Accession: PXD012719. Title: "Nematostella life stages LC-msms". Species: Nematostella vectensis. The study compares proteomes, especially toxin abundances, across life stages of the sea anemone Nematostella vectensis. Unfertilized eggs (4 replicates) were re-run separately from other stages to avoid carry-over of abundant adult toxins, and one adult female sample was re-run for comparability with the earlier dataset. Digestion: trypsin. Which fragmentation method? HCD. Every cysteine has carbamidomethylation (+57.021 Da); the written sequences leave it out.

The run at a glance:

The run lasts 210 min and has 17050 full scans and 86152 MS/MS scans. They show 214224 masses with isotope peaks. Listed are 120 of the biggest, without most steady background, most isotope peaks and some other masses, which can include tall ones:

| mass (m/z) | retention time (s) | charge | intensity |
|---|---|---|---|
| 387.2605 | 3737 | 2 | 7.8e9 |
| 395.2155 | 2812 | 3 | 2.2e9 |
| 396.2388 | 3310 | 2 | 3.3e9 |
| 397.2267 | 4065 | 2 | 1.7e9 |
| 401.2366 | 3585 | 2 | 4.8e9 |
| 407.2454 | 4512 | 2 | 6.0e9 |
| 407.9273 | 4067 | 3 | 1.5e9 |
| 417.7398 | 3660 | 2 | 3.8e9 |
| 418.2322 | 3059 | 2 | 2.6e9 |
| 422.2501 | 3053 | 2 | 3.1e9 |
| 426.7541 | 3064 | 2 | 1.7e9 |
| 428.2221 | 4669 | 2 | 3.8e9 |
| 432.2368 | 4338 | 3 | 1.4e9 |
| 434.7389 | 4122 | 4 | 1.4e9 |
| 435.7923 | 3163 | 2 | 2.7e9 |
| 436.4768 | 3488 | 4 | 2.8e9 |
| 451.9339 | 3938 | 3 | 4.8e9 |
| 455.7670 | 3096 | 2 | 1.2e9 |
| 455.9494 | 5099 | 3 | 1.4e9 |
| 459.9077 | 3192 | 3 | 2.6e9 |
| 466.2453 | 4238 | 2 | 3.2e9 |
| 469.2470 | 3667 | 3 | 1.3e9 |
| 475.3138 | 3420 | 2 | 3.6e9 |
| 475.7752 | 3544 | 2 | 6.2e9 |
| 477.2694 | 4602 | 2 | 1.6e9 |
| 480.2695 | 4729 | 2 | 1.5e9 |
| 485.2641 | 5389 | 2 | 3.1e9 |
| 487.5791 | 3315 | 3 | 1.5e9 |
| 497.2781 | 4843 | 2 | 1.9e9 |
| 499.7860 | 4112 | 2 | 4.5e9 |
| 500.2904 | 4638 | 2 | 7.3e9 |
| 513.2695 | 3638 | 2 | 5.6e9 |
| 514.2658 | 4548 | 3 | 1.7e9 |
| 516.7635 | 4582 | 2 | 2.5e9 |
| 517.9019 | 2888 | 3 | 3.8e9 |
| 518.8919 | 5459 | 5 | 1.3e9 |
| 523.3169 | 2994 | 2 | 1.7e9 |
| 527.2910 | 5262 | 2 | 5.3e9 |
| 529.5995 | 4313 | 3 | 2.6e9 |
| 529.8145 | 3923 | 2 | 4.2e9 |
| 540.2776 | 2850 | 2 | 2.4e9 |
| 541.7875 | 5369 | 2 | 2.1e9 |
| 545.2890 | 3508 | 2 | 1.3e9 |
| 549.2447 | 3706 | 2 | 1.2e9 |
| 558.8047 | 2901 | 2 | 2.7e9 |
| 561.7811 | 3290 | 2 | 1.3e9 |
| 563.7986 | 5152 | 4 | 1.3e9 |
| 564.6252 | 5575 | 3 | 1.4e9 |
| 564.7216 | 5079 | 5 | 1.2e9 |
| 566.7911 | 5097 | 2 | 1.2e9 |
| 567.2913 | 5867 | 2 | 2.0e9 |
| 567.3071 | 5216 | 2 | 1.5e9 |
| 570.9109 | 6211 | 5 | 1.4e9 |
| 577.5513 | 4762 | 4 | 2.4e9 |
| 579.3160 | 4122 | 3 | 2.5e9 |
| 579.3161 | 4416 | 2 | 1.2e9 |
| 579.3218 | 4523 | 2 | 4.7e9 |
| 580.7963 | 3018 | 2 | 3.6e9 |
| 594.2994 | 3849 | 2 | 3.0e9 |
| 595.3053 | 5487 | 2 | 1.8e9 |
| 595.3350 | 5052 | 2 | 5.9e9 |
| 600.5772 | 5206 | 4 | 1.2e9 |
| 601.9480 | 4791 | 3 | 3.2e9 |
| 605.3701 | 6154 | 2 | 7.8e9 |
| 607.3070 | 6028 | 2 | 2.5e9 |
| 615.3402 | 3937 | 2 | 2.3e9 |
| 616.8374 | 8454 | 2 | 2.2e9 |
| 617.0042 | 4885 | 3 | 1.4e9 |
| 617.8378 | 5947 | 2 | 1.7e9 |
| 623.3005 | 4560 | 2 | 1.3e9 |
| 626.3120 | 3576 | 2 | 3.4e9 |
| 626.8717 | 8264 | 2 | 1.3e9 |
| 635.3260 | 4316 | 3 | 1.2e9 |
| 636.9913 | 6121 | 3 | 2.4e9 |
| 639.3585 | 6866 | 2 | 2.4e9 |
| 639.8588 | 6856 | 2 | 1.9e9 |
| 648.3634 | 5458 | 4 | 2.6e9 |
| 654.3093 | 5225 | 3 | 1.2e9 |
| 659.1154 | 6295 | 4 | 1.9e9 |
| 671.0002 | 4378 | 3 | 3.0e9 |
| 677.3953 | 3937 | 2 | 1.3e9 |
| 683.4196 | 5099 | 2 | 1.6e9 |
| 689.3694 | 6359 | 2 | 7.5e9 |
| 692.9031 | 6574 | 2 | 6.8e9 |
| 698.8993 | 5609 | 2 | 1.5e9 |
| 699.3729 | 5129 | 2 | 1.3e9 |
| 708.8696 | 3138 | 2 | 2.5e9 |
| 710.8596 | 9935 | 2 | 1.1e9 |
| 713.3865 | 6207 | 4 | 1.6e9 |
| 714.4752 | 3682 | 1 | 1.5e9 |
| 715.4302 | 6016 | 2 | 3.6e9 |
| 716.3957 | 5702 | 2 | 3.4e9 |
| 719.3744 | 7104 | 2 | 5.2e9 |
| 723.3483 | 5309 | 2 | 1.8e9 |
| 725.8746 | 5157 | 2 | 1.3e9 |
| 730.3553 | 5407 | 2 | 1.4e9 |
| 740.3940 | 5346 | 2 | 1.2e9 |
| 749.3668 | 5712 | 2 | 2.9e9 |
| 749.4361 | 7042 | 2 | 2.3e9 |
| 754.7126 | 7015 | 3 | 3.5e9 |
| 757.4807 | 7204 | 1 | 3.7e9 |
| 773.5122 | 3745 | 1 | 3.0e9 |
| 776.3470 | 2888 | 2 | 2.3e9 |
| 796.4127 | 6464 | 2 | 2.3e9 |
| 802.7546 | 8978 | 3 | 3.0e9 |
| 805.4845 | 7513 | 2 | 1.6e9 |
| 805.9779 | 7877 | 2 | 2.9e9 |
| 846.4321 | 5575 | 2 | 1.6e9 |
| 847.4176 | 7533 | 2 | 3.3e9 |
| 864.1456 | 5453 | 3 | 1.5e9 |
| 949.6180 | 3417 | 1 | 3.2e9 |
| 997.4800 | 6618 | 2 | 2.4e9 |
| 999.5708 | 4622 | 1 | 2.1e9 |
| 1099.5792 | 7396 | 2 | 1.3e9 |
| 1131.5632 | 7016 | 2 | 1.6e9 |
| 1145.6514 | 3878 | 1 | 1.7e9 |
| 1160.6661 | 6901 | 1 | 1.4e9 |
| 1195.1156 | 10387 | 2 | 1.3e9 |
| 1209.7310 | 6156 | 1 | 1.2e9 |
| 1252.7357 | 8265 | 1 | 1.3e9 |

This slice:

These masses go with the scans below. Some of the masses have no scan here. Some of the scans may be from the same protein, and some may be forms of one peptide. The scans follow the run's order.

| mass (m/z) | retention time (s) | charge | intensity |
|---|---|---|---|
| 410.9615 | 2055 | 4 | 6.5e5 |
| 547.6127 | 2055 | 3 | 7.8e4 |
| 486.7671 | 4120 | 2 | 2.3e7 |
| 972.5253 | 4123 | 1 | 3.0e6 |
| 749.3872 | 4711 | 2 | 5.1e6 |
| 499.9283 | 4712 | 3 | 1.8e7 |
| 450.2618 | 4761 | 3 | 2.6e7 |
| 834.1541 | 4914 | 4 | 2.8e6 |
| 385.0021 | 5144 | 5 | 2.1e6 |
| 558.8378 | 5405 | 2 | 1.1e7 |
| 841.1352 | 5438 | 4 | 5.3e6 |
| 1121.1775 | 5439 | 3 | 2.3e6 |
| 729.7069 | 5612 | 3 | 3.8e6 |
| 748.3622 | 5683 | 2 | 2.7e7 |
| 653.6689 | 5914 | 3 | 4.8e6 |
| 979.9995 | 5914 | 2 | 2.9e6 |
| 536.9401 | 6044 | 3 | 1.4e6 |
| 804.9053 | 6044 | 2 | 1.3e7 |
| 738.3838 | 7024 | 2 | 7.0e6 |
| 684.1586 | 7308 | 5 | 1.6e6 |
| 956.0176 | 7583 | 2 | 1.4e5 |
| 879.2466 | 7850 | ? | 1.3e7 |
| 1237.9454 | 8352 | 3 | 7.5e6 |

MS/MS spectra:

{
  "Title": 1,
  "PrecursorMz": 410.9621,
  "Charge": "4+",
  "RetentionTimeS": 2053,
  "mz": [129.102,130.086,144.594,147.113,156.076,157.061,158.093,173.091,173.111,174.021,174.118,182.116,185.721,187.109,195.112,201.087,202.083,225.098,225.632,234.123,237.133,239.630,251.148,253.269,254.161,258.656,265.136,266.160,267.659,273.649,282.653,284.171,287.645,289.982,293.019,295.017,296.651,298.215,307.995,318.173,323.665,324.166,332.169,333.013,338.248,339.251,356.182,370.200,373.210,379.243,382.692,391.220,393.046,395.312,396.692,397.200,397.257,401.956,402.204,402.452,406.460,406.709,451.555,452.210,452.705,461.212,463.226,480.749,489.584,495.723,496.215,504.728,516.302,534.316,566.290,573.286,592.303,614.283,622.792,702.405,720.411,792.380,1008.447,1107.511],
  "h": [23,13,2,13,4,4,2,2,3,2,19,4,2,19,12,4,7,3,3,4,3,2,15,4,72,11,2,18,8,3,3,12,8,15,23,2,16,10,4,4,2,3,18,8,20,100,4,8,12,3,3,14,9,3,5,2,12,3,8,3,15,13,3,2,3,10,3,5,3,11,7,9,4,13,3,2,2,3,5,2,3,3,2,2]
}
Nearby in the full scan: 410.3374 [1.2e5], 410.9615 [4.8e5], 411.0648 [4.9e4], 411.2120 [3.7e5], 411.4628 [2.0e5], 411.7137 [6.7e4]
Interpretation: RPHSNAEESVHLHK
Certainty: confident, 99%
Ions assigned:
- 129.102: y1-H2O
- 130.086: y1-NH3
- 147.113: y1
- 173.091: internal-AE-CO
- 187.109: b3-H2O++
- 201.087: internal-AE
- 202.083: internal-SN
- 225.098: internal-HS
- 237.133: b2-NH3
- 239.630: b4++
- 251.148: internal-HL
- 254.161: b2
- 266.160: y2-H2O
- 267.659: y4++
- 284.171: y2
- 287.645: b5-H2O++
- 296.651: b5++
- 324.166: internal-SVH
- 332.169: b6++
- 373.210: b3-H2O
- 379.243: y3-H2O
- 391.220: b3
- 396.692: b7++
- 397.257: y3
- 406.460: prec-H2O++++
- 406.709: prec-NH3++++
- 452.210: b8-H2O++
- 461.212: b8++
- 463.226: y12+++
- 480.749: y8-H2O++
- 495.723: b9-H2O++
- 496.215: b9-NH3++
- 504.728: b9++
- 516.302: y4-H2O
- 534.316: y4
- 573.286: y10-H2O++
- 614.283: b11-NH3++
- 622.792: b11++
- 702.405: y6-H2O
- 720.411: y6
- 792.380: b7
- 1008.447: b9
- 1107.511: b10

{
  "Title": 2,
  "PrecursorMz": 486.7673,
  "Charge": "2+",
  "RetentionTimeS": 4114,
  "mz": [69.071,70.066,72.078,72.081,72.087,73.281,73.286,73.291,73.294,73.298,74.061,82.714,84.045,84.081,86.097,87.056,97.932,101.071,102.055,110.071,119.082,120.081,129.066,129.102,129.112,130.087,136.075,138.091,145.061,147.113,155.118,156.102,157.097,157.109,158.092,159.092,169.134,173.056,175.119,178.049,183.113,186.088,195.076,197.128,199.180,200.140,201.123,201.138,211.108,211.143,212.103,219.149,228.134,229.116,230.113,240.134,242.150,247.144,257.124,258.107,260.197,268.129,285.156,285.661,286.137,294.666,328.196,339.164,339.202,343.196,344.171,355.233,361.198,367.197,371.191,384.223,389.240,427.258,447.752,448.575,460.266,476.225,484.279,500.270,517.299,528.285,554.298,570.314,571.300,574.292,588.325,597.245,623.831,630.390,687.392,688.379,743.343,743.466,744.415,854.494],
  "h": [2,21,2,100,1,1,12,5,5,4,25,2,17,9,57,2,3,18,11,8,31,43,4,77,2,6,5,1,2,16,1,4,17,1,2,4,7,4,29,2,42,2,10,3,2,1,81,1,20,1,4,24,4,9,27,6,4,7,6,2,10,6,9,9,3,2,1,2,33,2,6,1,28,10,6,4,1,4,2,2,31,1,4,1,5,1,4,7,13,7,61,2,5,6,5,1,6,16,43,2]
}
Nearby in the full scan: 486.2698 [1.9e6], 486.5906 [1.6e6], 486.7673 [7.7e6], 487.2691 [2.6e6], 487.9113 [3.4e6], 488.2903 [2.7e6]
Interpretation: EVGVQVWR
Certainty: confident, 99%
Ions assigned:
- 72.081: immonium V
- 84.045: immonium E-H2O
- 101.071: immonium Q
- 102.055: a1
- 129.112: immonium R
- 157.109: y1-H2O
- 158.092: y1-NH3
- 159.092: immonium W
- 175.119: y1
- 201.123: a2
- 211.108: b2-H2O
- 229.116: b2
- 268.129: b3-H2O
- 285.156: internal-GVQ
- 286.137: b3
- 294.666: y4++
- 344.171: y2-NH3
- 361.198: y2
- 367.197: b4-H2O
- 384.223: internal-VGVQ
- 460.266: y3
- 570.314: y4-H2O
- 571.300: y4-NH3
- 588.325: y4
- 687.392: y5
- 744.415: y6

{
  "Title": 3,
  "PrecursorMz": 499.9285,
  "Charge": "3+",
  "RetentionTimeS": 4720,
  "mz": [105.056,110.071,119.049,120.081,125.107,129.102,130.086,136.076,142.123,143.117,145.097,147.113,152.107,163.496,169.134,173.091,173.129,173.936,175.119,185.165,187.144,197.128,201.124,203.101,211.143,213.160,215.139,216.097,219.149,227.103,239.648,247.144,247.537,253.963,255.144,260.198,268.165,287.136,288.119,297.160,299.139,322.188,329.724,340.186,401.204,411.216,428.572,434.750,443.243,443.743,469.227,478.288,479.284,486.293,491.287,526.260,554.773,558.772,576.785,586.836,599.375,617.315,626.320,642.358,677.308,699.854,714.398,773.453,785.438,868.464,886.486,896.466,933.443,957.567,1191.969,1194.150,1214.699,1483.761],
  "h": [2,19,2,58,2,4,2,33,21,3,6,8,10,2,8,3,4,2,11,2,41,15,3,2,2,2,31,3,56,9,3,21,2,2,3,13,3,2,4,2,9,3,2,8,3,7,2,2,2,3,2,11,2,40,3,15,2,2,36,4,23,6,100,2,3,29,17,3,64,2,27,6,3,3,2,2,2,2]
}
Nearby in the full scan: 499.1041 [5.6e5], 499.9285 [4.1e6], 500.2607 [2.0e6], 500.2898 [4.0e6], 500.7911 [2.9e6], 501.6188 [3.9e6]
Interpretation: VFVTTEVEDRFR
Certainty: confident, 99%
Ions assigned:
- 120.081: immonium F
- 173.129: internal-VT-CO
- 175.119: y1
- 201.124: internal-VT
- 203.101: internal-TT
- 219.149: a2
- 239.648: y3++
- 247.144: b2
- 297.160: y4++
- 322.188: y2
- 411.216: y6++
- 478.288: y3
- 526.260: y8++
- 576.785: y9++
- 617.315: y10-H2O++
- 626.320: y10++
- 699.854: y11++
- 933.443: y7-NH3

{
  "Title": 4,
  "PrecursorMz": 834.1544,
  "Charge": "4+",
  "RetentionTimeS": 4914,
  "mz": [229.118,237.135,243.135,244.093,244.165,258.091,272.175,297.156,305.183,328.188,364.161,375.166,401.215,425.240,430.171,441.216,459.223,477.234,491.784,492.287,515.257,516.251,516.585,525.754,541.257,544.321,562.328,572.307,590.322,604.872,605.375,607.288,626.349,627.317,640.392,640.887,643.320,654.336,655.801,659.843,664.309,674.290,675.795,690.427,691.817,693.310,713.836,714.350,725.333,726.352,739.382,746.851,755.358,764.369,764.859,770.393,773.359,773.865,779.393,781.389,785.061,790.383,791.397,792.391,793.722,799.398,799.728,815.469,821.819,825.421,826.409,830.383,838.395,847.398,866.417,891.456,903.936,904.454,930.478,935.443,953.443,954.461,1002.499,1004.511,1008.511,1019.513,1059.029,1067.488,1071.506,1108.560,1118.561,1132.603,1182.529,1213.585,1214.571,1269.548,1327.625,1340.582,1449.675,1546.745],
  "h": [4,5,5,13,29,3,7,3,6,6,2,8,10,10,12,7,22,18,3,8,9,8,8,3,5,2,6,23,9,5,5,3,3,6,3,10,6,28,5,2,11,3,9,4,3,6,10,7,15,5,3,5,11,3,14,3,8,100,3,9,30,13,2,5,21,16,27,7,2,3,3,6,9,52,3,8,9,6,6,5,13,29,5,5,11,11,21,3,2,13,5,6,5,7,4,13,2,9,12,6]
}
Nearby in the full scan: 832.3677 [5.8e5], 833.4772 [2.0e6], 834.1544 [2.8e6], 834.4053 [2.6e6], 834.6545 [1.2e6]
Interpretation: FAGQHIPDSPYNVTIFPPSGHLQHSEGDASK
Certainty: confident, 99%
Ions assigned:
- 244.093: internal-GDA
- 305.183: y3
- 375.166: internal-PYN
- 459.223: y5-H2O
- 477.234: y5
- 516.251: y15+++
- 516.585: y15+++ 13C
- 525.754: b10++
- 541.257: b5
- 607.288: b11++
- 654.336: b6
- 655.801: b12-NH3++
- 664.309: b12++
- 693.310: y7
- 713.836: b13++
- 725.333: y14++
- 755.358: b14-H2O++
- 764.369: b14++
- 764.859: y15-H2O++
- 773.865: y15++
- 838.395: y16-H2O++
- 847.398: y16++
- 866.417: b8
- 903.936: y17++
- 935.443: b9-H2O
- 953.443: b9
- 954.461: y18++
- 1071.506: y10
- 1213.585: b11
- 1327.625: b12
- 1449.675: y14
- 1546.745: y15

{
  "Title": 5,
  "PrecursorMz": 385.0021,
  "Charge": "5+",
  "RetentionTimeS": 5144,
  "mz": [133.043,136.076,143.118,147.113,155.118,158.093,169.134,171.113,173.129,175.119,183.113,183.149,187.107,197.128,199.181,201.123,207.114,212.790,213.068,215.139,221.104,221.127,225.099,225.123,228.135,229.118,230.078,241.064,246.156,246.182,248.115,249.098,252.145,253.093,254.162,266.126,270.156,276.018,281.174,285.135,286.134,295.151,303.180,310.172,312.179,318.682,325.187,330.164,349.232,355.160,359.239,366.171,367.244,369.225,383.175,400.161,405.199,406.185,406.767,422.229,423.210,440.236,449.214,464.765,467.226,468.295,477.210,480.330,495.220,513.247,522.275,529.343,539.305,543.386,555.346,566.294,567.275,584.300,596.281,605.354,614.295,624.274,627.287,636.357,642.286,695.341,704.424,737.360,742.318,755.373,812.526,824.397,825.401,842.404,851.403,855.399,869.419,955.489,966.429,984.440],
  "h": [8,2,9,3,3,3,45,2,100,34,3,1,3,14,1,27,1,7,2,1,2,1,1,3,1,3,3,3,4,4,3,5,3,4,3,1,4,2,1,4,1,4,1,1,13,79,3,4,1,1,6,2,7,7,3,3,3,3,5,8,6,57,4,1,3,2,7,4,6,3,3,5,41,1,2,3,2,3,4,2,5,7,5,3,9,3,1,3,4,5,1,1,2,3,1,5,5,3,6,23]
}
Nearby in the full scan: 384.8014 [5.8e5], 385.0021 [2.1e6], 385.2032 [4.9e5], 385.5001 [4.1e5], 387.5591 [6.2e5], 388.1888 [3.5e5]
Interpretation: TVELDHFLNDVPVQHR at M+2
Certainty: confident, 98%
Ions assigned:
- 158.093: y1-NH3
- 169.134: internal-VP-CO
- 173.129: a2
- 175.119: y1
- 183.113: b2-H2O
- 197.128: internal-VP
- 201.123: b2
- 212.790: y5+++
- 225.099: internal-DH-CO
- 228.135: internal-LN
- 229.118: internal-VE
- 230.078: internal-ND
- 253.093: internal-DH
- 266.126: internal-QH
- 270.156: y4++
- 285.135: internal-HF
- 295.151: y2-NH3
- 310.172: y5-NH3++
- 312.179: y2
- 318.682: y5++
- 325.187: internal-PVQ
- 330.164: b3
- 400.161: internal-DHF
- 423.210: y3-NH3
- 440.236: y3
- 495.220: internal-ELDH
- 513.247: internal-LDHF
- 522.275: y4-NH3
- 539.305: y4
- 636.357: y5
- 695.341: b6
- 824.397: b7-H2O
- 825.401: b7-H2O 13C
- 842.404: b7
- 955.489: b8

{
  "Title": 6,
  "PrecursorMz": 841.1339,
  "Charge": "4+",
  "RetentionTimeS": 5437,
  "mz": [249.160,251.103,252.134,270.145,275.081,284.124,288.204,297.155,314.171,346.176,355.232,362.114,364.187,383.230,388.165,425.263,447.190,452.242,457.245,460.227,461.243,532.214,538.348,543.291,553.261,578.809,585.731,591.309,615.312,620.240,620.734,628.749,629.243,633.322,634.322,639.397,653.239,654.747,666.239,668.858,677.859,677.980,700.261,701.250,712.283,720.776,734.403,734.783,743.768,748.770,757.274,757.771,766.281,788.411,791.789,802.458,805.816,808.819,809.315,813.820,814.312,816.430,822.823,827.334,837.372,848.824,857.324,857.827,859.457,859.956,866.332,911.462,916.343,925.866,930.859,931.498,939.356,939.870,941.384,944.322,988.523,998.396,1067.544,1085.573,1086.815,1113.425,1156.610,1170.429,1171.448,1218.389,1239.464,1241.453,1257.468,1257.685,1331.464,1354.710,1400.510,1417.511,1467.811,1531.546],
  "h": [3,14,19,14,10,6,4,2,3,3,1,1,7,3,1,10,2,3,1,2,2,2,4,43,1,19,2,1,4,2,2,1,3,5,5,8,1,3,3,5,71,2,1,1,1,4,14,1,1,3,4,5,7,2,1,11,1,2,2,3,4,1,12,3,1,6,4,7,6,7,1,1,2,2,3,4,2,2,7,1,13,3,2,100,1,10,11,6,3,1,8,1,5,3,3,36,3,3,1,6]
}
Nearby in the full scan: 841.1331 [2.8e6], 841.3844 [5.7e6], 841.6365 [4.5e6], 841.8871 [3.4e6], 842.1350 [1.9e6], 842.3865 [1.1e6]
Interpretation: AEITCHDNGDGSCNISYLPTAPGEYTIHIR
Certainty: confident, 99%
Ions assigned:
- 251.103: internal-SY
- 252.134: internal-PTA-H2O
- 270.145: internal-PTA
- 275.081: internal-CN
- 284.124: internal-PGE
- 288.204: y2
- 314.171: b3
- 346.176: internal-ISY-H2O
- 362.114: internal-SCN
- 364.187: internal-ISY
- 383.230: internal-LPTA
- 388.165: internal-CNI
- 425.263: y3
- 447.190: internal-PGEY
- 452.242: y12+++
- 457.245: y7-H2O++
- 461.243: internal-SYLP
- 538.348: y4
- 543.291: y9++
- 553.261: internal-PTAPGE
- 578.809: y10++
- 585.731: b11++
- 620.240: b12-H2O++
- 620.734: b12-NH3++
- 629.243: b12++
- 639.397: y5
- 668.858: y12-H2O++
- 677.859: y12++
- 700.261: b13-H2O++
- 734.403: y13++
- 757.274: b14-H2O++
- 757.771: b14-NH3++
- 766.281: b14++
- 802.458: y6
- 813.820: b15-H2O++
- 814.312: b15-NH3++
- 822.823: b15++
- 827.334: b7
- 857.827: b16-NH3++
- 859.457: y15++
- 859.956: y15++ 13C
- 866.332: b16++
- 931.498: y7
- 939.356: b17-NH3++
- 941.384: b8
- 988.523: y8
- 998.396: b9
- 1085.573: y9
- 1113.425: b10
- 1156.610: y10
- 1239.464: b12-H2O
- 1354.710: y12
- 1417.511: b13
- 1531.546: b14

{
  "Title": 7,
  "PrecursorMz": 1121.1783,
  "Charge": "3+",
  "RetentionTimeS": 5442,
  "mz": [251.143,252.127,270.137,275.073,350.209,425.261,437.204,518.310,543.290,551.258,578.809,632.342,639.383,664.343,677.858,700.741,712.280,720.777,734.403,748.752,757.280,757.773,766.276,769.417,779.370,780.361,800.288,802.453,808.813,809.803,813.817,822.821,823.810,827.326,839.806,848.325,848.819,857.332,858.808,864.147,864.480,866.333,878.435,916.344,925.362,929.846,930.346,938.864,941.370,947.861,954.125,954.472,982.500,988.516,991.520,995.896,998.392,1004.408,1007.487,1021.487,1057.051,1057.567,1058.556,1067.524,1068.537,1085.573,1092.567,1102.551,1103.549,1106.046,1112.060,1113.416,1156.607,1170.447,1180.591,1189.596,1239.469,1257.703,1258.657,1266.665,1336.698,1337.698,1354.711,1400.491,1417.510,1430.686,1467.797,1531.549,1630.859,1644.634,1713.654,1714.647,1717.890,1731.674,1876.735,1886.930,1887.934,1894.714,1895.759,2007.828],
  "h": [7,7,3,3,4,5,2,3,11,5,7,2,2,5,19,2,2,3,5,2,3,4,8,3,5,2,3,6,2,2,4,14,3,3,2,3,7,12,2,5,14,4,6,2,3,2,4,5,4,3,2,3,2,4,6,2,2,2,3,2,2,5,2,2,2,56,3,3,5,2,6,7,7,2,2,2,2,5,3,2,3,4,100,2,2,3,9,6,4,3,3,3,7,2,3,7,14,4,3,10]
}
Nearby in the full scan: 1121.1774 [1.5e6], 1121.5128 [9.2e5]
Same neutral mass as scan 6, at another charge and at about the same time. The peaks in common include that scan's y8, y9, y9++, y10, y10++, y12, y12++ and y13++.
Interpretation: AEITCHDNGDGSCNISYLPTAPGEYTIHIR
Certainty: confident, 99%
Ions assigned:
- 425.261: y3
- 543.290: y9++
- 578.809: y10++
- 639.383: y5
- 677.858: y12++
- 700.741: b13-NH3++
- 734.403: y13++
- 757.280: b14-H2O++
- 757.773: b14-NH3++
- 766.276: b14++
- 802.453: y6
- 813.817: b15-H2O++
- 822.821: b15++
- 827.326: b7
- 857.332: b16-H2O++
- 866.333: b16++
- 938.864: b17-H2O++
- 941.370: b8
- 947.861: b17++
- 988.516: y8
- 995.896: b18-NH3++
- 998.392: b9
- 1004.408: b18++
- 1068.537: y9-NH3
- 1085.573: y9
- 1113.416: b10
- 1156.607: y10
- 1170.447: b11
- 1239.469: b12-H2O
- 1336.698: y12-H2O
- 1337.698: y12-NH3
- 1354.711: y12
- 1400.491: b13-NH3
- 1417.510: b13
- 1467.797: y13
- 1531.549: b14
- 1630.859: y14
- 1644.634: b15
- 1713.654: b16-H2O
- 1714.647: b16-NH3
- 1717.890: y15
- 1731.674: b16
- 1876.735: b17-H2O
- 1894.714: b17
- 2007.828: b18

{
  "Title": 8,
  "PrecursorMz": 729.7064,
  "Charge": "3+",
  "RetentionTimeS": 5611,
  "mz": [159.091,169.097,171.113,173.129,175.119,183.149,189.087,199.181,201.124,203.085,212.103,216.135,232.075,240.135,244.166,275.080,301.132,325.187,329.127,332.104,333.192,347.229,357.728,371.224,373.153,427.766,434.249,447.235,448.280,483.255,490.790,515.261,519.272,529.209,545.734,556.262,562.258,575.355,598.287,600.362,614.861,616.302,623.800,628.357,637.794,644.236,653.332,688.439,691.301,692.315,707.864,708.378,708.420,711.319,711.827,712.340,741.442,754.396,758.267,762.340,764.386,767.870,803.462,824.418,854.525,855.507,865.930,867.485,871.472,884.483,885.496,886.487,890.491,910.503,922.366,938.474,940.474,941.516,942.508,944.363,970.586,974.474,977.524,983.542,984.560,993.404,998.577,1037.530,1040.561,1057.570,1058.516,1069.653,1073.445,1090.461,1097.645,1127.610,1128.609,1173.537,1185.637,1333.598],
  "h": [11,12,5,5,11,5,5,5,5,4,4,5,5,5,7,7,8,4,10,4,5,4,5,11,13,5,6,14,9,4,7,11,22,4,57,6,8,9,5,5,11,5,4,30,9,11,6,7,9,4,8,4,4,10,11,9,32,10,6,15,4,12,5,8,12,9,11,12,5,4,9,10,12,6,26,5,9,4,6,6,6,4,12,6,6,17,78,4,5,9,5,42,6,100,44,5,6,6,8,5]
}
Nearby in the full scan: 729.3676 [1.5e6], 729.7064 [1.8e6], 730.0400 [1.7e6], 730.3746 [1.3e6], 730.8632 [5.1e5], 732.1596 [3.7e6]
Interpretation: FRPNIIISGVPACAEDNWK
Certainty: confident, 99%
Ions assigned:
- 159.091: immonium W
- 169.097: internal-PA
- 173.129: internal-IS-CO
- 201.124: internal-IS
- 212.103: internal-PN
- 232.075: internal-AC
- 325.187: internal-PNI
- 329.127: internal-PAC
- 333.192: y2
- 371.224: b6++
- 427.766: b7++
- 447.235: y3
- 490.790: b9-H2O++
- 529.209: internal-PACAE
- 545.734: y9++
- 562.258: y4
- 600.362: a5
- 628.357: b5
- 644.236: internal-PACAED
- 691.301: y5
- 741.442: b6
- 762.340: y6
- 854.525: b7
- 922.366: y7
- 970.586: a9
- 993.404: y8
- 998.577: b9
- 1069.653: a10
- 1090.461: y9
- 1097.645: b10

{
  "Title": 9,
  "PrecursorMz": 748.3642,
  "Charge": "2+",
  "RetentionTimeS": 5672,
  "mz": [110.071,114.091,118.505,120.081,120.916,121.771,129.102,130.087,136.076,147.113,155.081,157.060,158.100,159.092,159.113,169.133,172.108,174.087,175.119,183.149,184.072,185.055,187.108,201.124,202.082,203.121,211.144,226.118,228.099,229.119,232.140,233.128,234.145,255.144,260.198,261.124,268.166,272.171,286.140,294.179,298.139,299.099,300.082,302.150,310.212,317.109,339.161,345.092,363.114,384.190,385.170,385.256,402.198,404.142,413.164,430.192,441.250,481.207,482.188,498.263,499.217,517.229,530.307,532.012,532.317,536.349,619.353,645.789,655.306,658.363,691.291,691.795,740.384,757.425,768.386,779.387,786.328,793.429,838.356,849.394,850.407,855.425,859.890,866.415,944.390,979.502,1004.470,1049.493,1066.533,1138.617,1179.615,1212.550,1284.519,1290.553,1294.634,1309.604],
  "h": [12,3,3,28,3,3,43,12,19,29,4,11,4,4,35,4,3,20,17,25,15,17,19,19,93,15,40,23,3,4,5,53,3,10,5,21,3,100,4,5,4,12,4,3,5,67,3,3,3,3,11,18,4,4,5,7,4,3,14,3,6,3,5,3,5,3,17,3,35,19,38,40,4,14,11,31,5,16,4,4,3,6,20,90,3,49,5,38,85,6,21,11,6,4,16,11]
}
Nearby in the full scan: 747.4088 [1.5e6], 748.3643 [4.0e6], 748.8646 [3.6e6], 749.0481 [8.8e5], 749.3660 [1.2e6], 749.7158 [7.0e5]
Interpretation: NSDLSLSCSFIPR
Certainty: confident, 99%
Ions assigned:
- 120.081: immonium F
- 174.087: a2
- 175.119: y1
- 183.149: internal-IP-CO
- 184.072: b2-H2O
- 185.055: b2-NH3
- 201.124: internal-LS
- 202.082: b2
- 211.144: internal-IP
- 229.119: internal-DL
- 255.144: y2-NH3
- 272.171: y2
- 299.099: b3-H2O
- 300.082: b3-NH3
- 317.109: b3
- 385.256: y3
- 402.198: a4
- 413.164: b4-NH3
- 430.192: b4
- 499.217: b5-H2O
- 517.229: b5
- 619.353: y5
- 779.387: y6
- 849.394: y7-NH3
- 866.415: y7
- 979.502: y8
- 1066.533: y9
- 1179.615: y10
- 1294.634: y11

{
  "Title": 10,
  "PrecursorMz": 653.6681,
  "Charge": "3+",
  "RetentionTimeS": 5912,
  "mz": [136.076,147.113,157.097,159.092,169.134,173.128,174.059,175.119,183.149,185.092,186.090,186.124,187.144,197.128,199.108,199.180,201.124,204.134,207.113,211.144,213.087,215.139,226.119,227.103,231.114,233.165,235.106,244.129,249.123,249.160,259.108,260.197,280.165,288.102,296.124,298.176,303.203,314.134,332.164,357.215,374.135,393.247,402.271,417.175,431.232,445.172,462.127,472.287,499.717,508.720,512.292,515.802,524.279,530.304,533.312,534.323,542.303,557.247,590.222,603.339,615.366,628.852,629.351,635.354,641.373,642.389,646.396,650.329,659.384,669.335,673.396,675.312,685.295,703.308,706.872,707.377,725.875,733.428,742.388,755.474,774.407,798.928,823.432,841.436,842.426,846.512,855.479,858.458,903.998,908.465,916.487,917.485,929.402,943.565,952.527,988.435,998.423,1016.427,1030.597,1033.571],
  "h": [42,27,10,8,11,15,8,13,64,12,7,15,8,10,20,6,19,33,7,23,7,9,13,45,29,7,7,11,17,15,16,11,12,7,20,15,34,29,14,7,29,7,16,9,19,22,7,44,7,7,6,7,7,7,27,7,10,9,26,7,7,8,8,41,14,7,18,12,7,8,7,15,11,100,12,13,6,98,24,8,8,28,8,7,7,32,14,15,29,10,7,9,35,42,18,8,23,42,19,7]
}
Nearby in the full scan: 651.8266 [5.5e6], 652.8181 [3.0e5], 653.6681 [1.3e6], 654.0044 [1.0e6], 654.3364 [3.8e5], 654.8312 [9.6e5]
Interpretation: KDGCELPESPISIMVVGK
Certainty: confident, 99%
Ions assigned:
- 147.113: y1
- 157.097: internal-VG
- 173.128: internal-IS-CO
- 183.149: internal-LP-CO
- 185.092: internal-SP
- 186.124: y2-H2O
- 201.124: internal-IS
- 204.134: y2
- 211.144: internal-LP
- 226.119: b2-H2O
- 227.103: b2-NH3
- 231.114: internal-MV
- 244.129: b2
- 280.165: internal-SPI-H2O
- 296.124: internal-PES-H2O
- 298.176: internal-SPI
- 303.203: y3
- 314.134: internal-PES
- 332.164: internal-SIM
- 402.271: y4
- 431.232: internal-SIMV
- 462.127: internal-DGCE
- 472.287: y9++
- 499.717: b9-H2O++
- 508.720: b9++
- 515.802: y10++
- 533.312: y5
- 542.303: internal-PISIM
- 557.247: b10++
- 590.222: b5
- 628.852: y12++
- 629.351: y12++ 13C
- 641.373: internal-PISIMV
- 646.396: y6
- 675.312: a6
- 685.295: b6-H2O
- 703.308: b6
- 733.428: y7
- 846.512: y8
- 929.402: b8
- 943.565: y9
- 988.435: a9
- 998.423: b9-H2O
- 1016.427: b9
- 1030.597: y10

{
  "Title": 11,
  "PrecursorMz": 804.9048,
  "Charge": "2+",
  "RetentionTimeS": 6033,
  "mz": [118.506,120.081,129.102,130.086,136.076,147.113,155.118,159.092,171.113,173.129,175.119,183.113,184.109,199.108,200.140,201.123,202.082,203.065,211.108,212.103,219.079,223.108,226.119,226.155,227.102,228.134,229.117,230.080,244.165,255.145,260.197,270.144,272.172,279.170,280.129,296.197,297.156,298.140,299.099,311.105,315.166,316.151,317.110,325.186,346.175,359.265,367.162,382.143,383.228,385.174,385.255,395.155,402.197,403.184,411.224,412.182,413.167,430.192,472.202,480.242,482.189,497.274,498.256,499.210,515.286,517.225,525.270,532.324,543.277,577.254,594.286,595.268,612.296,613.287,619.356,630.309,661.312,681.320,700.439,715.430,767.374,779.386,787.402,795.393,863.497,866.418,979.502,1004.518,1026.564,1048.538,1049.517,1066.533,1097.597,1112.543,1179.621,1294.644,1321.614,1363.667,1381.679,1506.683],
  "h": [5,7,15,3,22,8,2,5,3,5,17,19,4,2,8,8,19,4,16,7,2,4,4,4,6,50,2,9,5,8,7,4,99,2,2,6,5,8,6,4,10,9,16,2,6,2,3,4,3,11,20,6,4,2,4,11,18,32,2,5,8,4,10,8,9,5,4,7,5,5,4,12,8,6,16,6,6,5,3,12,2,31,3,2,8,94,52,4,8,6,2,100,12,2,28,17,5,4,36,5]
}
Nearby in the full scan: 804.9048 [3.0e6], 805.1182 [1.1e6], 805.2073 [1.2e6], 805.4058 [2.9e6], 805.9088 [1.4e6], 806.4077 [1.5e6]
Compared with scan 9, this peptide measures about 113.08 Da heavier. The peaks in common include that scan's y3, y5, y6, y7, y8, y9, y10 and y11. Moved by the same mass: that scan's b2 to 315.166 (b3 here), b3 to 430.192 (b4 here), b4 to 543.277 (b5 here), b5 to 630.309 (b6 here).
Interpretation: LNSDLSLSCSFIPR
Certainty: confident, 99%
Ions assigned:
- 120.081: immonium F
- 173.129: internal-LS-CO
- 175.119: y1
- 183.113: internal-LS-H2O
- 200.140: a2
- 201.123: internal-LS
- 202.082: internal-NS
- 203.065: internal-SD
- 211.108: b2-NH3
- 228.134: b2
- 229.117: internal-DL
- 255.145: y2-NH3
- 272.172: y2
- 297.156: b3-H2O
- 298.140: b3-NH3
- 299.099: internal-NSD-H2O
- 315.166: b3
- 316.151: internal-SDL
- 317.110: internal-NSD
- 385.255: y3
- 402.197: a4
- 403.184: internal-SDLS
- 412.182: b4-H2O
- 413.167: b4-NH3
- 430.192: b4
- 525.270: b5-H2O
- 532.324: y4
- 543.277: b5
- 612.296: b6-H2O
- 613.287: b6-NH3
- 619.356: y5
- 630.309: b6
- 779.386: y6
- 866.418: y7
- 979.502: y8
- 1049.517: y9-NH3
- 1066.533: y9
- 1179.621: y10
- 1294.644: y11
- 1363.667: y12-H2O
- 1381.679: y12

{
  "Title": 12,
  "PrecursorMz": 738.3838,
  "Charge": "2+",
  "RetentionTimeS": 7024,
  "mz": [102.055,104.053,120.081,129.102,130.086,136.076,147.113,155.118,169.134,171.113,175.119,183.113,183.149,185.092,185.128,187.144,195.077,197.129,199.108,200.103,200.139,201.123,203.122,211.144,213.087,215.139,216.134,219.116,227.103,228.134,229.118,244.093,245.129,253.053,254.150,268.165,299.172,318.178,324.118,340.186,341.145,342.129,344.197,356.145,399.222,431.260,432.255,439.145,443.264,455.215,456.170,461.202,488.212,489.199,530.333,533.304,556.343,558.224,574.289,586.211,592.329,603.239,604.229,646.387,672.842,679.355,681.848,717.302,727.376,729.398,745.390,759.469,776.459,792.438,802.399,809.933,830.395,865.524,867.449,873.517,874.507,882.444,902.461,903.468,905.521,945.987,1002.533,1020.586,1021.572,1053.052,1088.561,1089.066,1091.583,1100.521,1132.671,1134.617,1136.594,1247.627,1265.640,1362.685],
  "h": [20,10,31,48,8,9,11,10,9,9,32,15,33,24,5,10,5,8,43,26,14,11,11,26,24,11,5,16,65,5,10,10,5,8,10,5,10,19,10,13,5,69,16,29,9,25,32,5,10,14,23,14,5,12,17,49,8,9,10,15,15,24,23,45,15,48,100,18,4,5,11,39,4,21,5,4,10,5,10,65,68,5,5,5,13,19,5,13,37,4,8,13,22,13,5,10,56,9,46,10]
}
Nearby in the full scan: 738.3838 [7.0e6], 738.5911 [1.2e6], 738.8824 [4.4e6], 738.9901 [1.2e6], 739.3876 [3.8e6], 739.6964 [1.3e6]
Interpretation: LPEDFDLLTGSLR
Certainty: probable, 90%
Ions assigned:
- 102.055: immonium E
- 120.081: immonium F
- 175.119: y1
- 183.149: a2
- 211.144: b2
- 324.118: internal-PED-H2O
- 340.186: b3
- 342.129: internal-PED
- 432.255: y4
- 455.215: b4
- 489.199: internal-PEDF
- 533.304: y5
- 646.387: y6
- 672.842: y12-H2O++
- 681.848: y12++
- 717.302: b6
- 759.469: y7
- 802.399: a7
- 830.395: b7
- 874.507: y8
- 1021.572: y9
- 1136.594: y10
- 1247.627: y11-H2O
- 1265.640: y11
- 1362.685: y12

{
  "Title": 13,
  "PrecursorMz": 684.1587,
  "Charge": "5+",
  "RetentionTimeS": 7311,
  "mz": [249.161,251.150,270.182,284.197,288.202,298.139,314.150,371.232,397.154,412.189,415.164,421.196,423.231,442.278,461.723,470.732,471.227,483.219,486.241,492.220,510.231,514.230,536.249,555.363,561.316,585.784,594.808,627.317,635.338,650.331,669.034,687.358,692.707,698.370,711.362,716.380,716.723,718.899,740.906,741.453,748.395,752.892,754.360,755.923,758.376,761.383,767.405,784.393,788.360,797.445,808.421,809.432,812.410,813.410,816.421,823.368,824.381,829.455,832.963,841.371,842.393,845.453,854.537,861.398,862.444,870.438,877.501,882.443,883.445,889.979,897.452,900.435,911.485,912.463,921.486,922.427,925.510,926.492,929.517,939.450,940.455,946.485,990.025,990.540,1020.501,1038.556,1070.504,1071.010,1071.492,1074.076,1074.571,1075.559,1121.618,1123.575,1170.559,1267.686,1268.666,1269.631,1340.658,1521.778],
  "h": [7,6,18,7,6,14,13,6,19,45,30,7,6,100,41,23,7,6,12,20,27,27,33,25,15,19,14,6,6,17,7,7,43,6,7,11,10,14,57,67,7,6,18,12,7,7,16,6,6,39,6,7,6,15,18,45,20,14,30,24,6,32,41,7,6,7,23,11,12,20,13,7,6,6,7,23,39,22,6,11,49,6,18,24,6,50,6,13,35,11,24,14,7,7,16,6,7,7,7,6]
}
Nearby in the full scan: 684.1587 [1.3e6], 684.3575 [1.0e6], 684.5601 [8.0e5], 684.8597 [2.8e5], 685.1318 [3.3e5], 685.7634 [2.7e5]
Interpretation: HIDGSPFSVMVVAPEANAIGRPCGVGLEIPGLR at M+1
Certainty: confident, 99%
Ions assigned:
- 251.150: b2
- 270.182: internal-VVA
- 288.202: y2
- 298.139: internal-APE
- 412.189: b8-H2O++
- 421.196: b8++
- 442.278: y4
- 461.723: b9-H2O++
- 470.732: b9++
- 483.219: internal-PEANA
- 492.220: b5-H2O
- 510.231: b5
- 536.249: b10++
- 555.363: y5
- 585.784: b11++
- 692.707: y20+++
- 716.380: y21+++
- 740.906: y14++
- 754.360: b7
- 797.445: y15++
- 823.368: b8-H2O
- 832.963: y16++
- 841.371: b8
- 889.979: y17++
- 912.463: a9
- 922.427: b9-H2O
- 925.510: y18++
- 940.455: b9
- 990.025: y19++
- 1038.556: y20++
- 1071.492: b10
- 1074.076: y21++
- 1074.571: y21++ 13C
- 1123.575: b22++
- 1170.559: b11
- 1267.686: y12
- 1269.631: b12
- 1340.658: b13

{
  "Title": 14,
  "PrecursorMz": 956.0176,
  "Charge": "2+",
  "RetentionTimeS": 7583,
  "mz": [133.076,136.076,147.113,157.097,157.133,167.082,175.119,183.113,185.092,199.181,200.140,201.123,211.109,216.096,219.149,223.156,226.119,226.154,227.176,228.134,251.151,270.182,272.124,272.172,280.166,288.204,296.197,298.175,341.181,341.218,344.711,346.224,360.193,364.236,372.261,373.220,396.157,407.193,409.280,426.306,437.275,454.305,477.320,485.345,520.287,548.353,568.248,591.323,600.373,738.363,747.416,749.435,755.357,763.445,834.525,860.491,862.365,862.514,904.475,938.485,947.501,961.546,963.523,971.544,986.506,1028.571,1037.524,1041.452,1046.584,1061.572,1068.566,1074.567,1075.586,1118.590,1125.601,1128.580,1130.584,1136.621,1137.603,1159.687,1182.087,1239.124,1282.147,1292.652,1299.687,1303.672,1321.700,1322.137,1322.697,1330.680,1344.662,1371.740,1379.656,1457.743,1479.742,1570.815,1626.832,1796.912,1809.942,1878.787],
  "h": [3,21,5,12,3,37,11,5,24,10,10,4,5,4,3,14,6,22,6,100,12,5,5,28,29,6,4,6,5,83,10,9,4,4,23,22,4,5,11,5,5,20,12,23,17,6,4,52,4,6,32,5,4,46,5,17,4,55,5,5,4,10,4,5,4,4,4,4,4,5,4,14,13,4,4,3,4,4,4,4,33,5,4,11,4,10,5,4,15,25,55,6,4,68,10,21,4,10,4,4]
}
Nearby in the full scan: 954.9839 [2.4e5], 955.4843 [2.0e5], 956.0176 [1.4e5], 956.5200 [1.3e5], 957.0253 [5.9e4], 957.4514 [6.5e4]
Interpretation: LNLLLN[-17.0265]GDNTLGVAFTPR
Certainty: likely, 70%
Runners-up: none of these [unlikely, 30%]
Ions assigned:
- 157.097: internal-GV
- 175.119: y1
- 199.181: internal-LL-CO
- 200.140: a2
- 211.109: b2-NH3
- 216.096: internal-NT
- 227.176: internal-LL
- 228.134: b2
- 270.182: internal-LGV
- 272.172: y2
- 341.218: b3
- 373.220: y3
- 426.306: a4
- 437.275: b4-NH3
- 454.305: b4
- 520.287: y4
- 591.323: y5
- 747.416: y7
- 860.491: y8
- 947.501: prec-NH3++
- 961.546: y9
- 1075.586: y10
- 1303.672: b13-NH3
- 1344.662: y13
- 1457.743: y14
- 1570.815: y15

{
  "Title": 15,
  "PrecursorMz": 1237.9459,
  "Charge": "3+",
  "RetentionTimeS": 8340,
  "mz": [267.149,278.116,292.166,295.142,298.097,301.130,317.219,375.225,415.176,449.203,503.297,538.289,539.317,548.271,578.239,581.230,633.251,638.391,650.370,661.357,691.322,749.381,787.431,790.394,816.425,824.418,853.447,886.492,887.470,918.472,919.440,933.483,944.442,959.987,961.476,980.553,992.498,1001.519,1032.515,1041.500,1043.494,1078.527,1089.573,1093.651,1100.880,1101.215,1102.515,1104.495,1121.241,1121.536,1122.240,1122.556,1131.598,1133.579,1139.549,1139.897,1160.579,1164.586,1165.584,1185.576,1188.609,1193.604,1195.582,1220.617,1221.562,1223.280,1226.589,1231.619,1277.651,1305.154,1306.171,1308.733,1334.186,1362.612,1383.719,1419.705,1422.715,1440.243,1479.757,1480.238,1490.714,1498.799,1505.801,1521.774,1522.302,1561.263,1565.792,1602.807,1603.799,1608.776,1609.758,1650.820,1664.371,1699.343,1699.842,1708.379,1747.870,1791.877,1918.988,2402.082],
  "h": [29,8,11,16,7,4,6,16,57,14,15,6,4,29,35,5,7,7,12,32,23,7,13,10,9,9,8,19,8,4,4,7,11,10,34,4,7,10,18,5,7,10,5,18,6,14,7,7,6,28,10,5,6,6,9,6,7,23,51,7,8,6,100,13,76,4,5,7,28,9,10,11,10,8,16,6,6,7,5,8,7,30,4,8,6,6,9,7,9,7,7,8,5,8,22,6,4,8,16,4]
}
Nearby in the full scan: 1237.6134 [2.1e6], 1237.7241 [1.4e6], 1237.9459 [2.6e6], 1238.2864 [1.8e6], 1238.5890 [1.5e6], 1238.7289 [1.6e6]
Interpretation: FFNGDSYIVLNTYKEPSTENLLYDVHFWIGK at M+2
Certainty: confident, 98%
Ions assigned:
- 267.149: a2
- 295.142: b2
- 317.219: y3
- 503.297: y4
- 581.230: b5
- 650.370: y5
- 787.431: y6
- 886.492: y7
- 959.987: y16++
- 1001.519: y8
- 1043.494: b9
- 1101.215: y28+++
- 1139.549: b10-NH3
- 1164.586: y9
- 1165.584: y9 13C
- 1220.617: y20++
- 1231.619: prec-NH3+++
- 1277.651: y10
- 1334.186: y22++
- 1383.719: y23++
- 1440.243: y24++
- 1521.774: y25++
- 1699.343: y29-H2O++
- 1699.842: y29-NH3++
- 1708.379: y29++
- 1791.877: b15
- 1918.988: y16

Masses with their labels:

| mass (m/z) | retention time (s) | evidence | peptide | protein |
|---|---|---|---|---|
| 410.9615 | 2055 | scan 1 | RPHSNAEESVHLHK | Calponin-homology (CH) domain-containing protein (A7RNL3) |
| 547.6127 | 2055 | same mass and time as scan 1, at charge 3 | RPHSNAEESVHLHK | Calponin-homology (CH) domain-containing protein (A7RNL3) |
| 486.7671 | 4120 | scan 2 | EVGVQVWR | Gelsolin-like domain-containing protein (A7RZ88) |
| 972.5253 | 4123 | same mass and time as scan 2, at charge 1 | EVGVQVWR | Gelsolin-like domain-containing protein (A7RZ88) |
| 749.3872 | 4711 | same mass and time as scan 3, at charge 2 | VFVTTEVEDRFR | Calponin-homology (CH) domain-containing protein (A7RNL3) |
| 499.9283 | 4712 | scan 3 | VFVTTEVEDRFR | Calponin-homology (CH) domain-containing protein (A7RNL3) |
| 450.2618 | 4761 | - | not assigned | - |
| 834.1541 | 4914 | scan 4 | FAGQHIPDSPYNVTIFPPSGHLQHSEGDASK | Calponin-homology (CH) domain-containing protein (A7RNL3) |
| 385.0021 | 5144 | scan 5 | TVELDHFLNDVPVQHR at M+2 | Gelsolin-like domain-containing protein (A7RZ88) |
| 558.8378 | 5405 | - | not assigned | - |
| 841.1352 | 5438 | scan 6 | AEITCHDNGDGSCNISYLPTAPGEYTIHIR | Calponin-homology (CH) domain-containing protein (A7RNL3) |
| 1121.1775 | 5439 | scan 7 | AEITCHDNGDGSCNISYLPTAPGEYTIHIR | Calponin-homology (CH) domain-containing protein (A7RNL3) |
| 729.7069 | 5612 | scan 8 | FRPNIIISGVPACAEDNWK | MOSC domain-containing protein (A7SKU9) |
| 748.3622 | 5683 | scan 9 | NSDLSLSCSFIPR | Calponin-homology (CH) domain-containing protein (A7RNL3) |
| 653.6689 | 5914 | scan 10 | KDGCELPESPISIMVVGK | Calponin-homology (CH) domain-containing protein (A7RNL3) |
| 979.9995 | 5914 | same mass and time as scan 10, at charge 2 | KDGCELPESPISIMVVGK | Calponin-homology (CH) domain-containing protein (A7RNL3) |
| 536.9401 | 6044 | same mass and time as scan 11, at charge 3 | LNSDLSLSCSFIPR | Calponin-homology (CH) domain-containing protein (A7RNL3) |
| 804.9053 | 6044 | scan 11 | LNSDLSLSCSFIPR | Calponin-homology (CH) domain-containing protein (A7RNL3) |
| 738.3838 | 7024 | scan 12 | LPEDFDLLTGSLR | Calponin-homology (CH) domain-containing protein (A7RNL3) |
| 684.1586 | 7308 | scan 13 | HIDGSPFSVMVVAPEANAIGRPCGVGLEIPGLR at M+1 | Calponin-homology (CH) domain-containing protein (A7RNL3) |
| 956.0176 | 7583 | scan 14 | LNLLLN[-17.0265]GDNTLGVAFTPR (uncertain) | Calponin-homology (CH) domain-containing protein (A7RNL3), if the peptide is right |
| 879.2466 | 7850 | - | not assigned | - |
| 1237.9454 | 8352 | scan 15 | FFNGDSYIVLNTYKEPSTENLLYDVHFWIGK at M+2 | Gelsolin-like domain-containing protein (A7RZ88) |

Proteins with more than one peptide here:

- Scans 1, 3, 4, 6, 7, 9, 10, 11, 12 and 13: 9 peptides of Calponin-homology (CH) domain-containing protein (NEMVEDRAFT_v1g239614, A7RNL3). These scans cover residues 2278-2291, 2380-2393, 2492-2509, 2675-2720, 3030-3059, 3072-3083 and 3250-3280 of its 3367 residues. Scan 14 may belong here too.
- Scans 2, 5 and 15: 3 peptides of Gelsolin-like domain-containing protein (NEMVEDRAFT_v1g98476, A7RZ88). These scans cover residues 45-52, 69-99 and 113-128 of its 348 residues.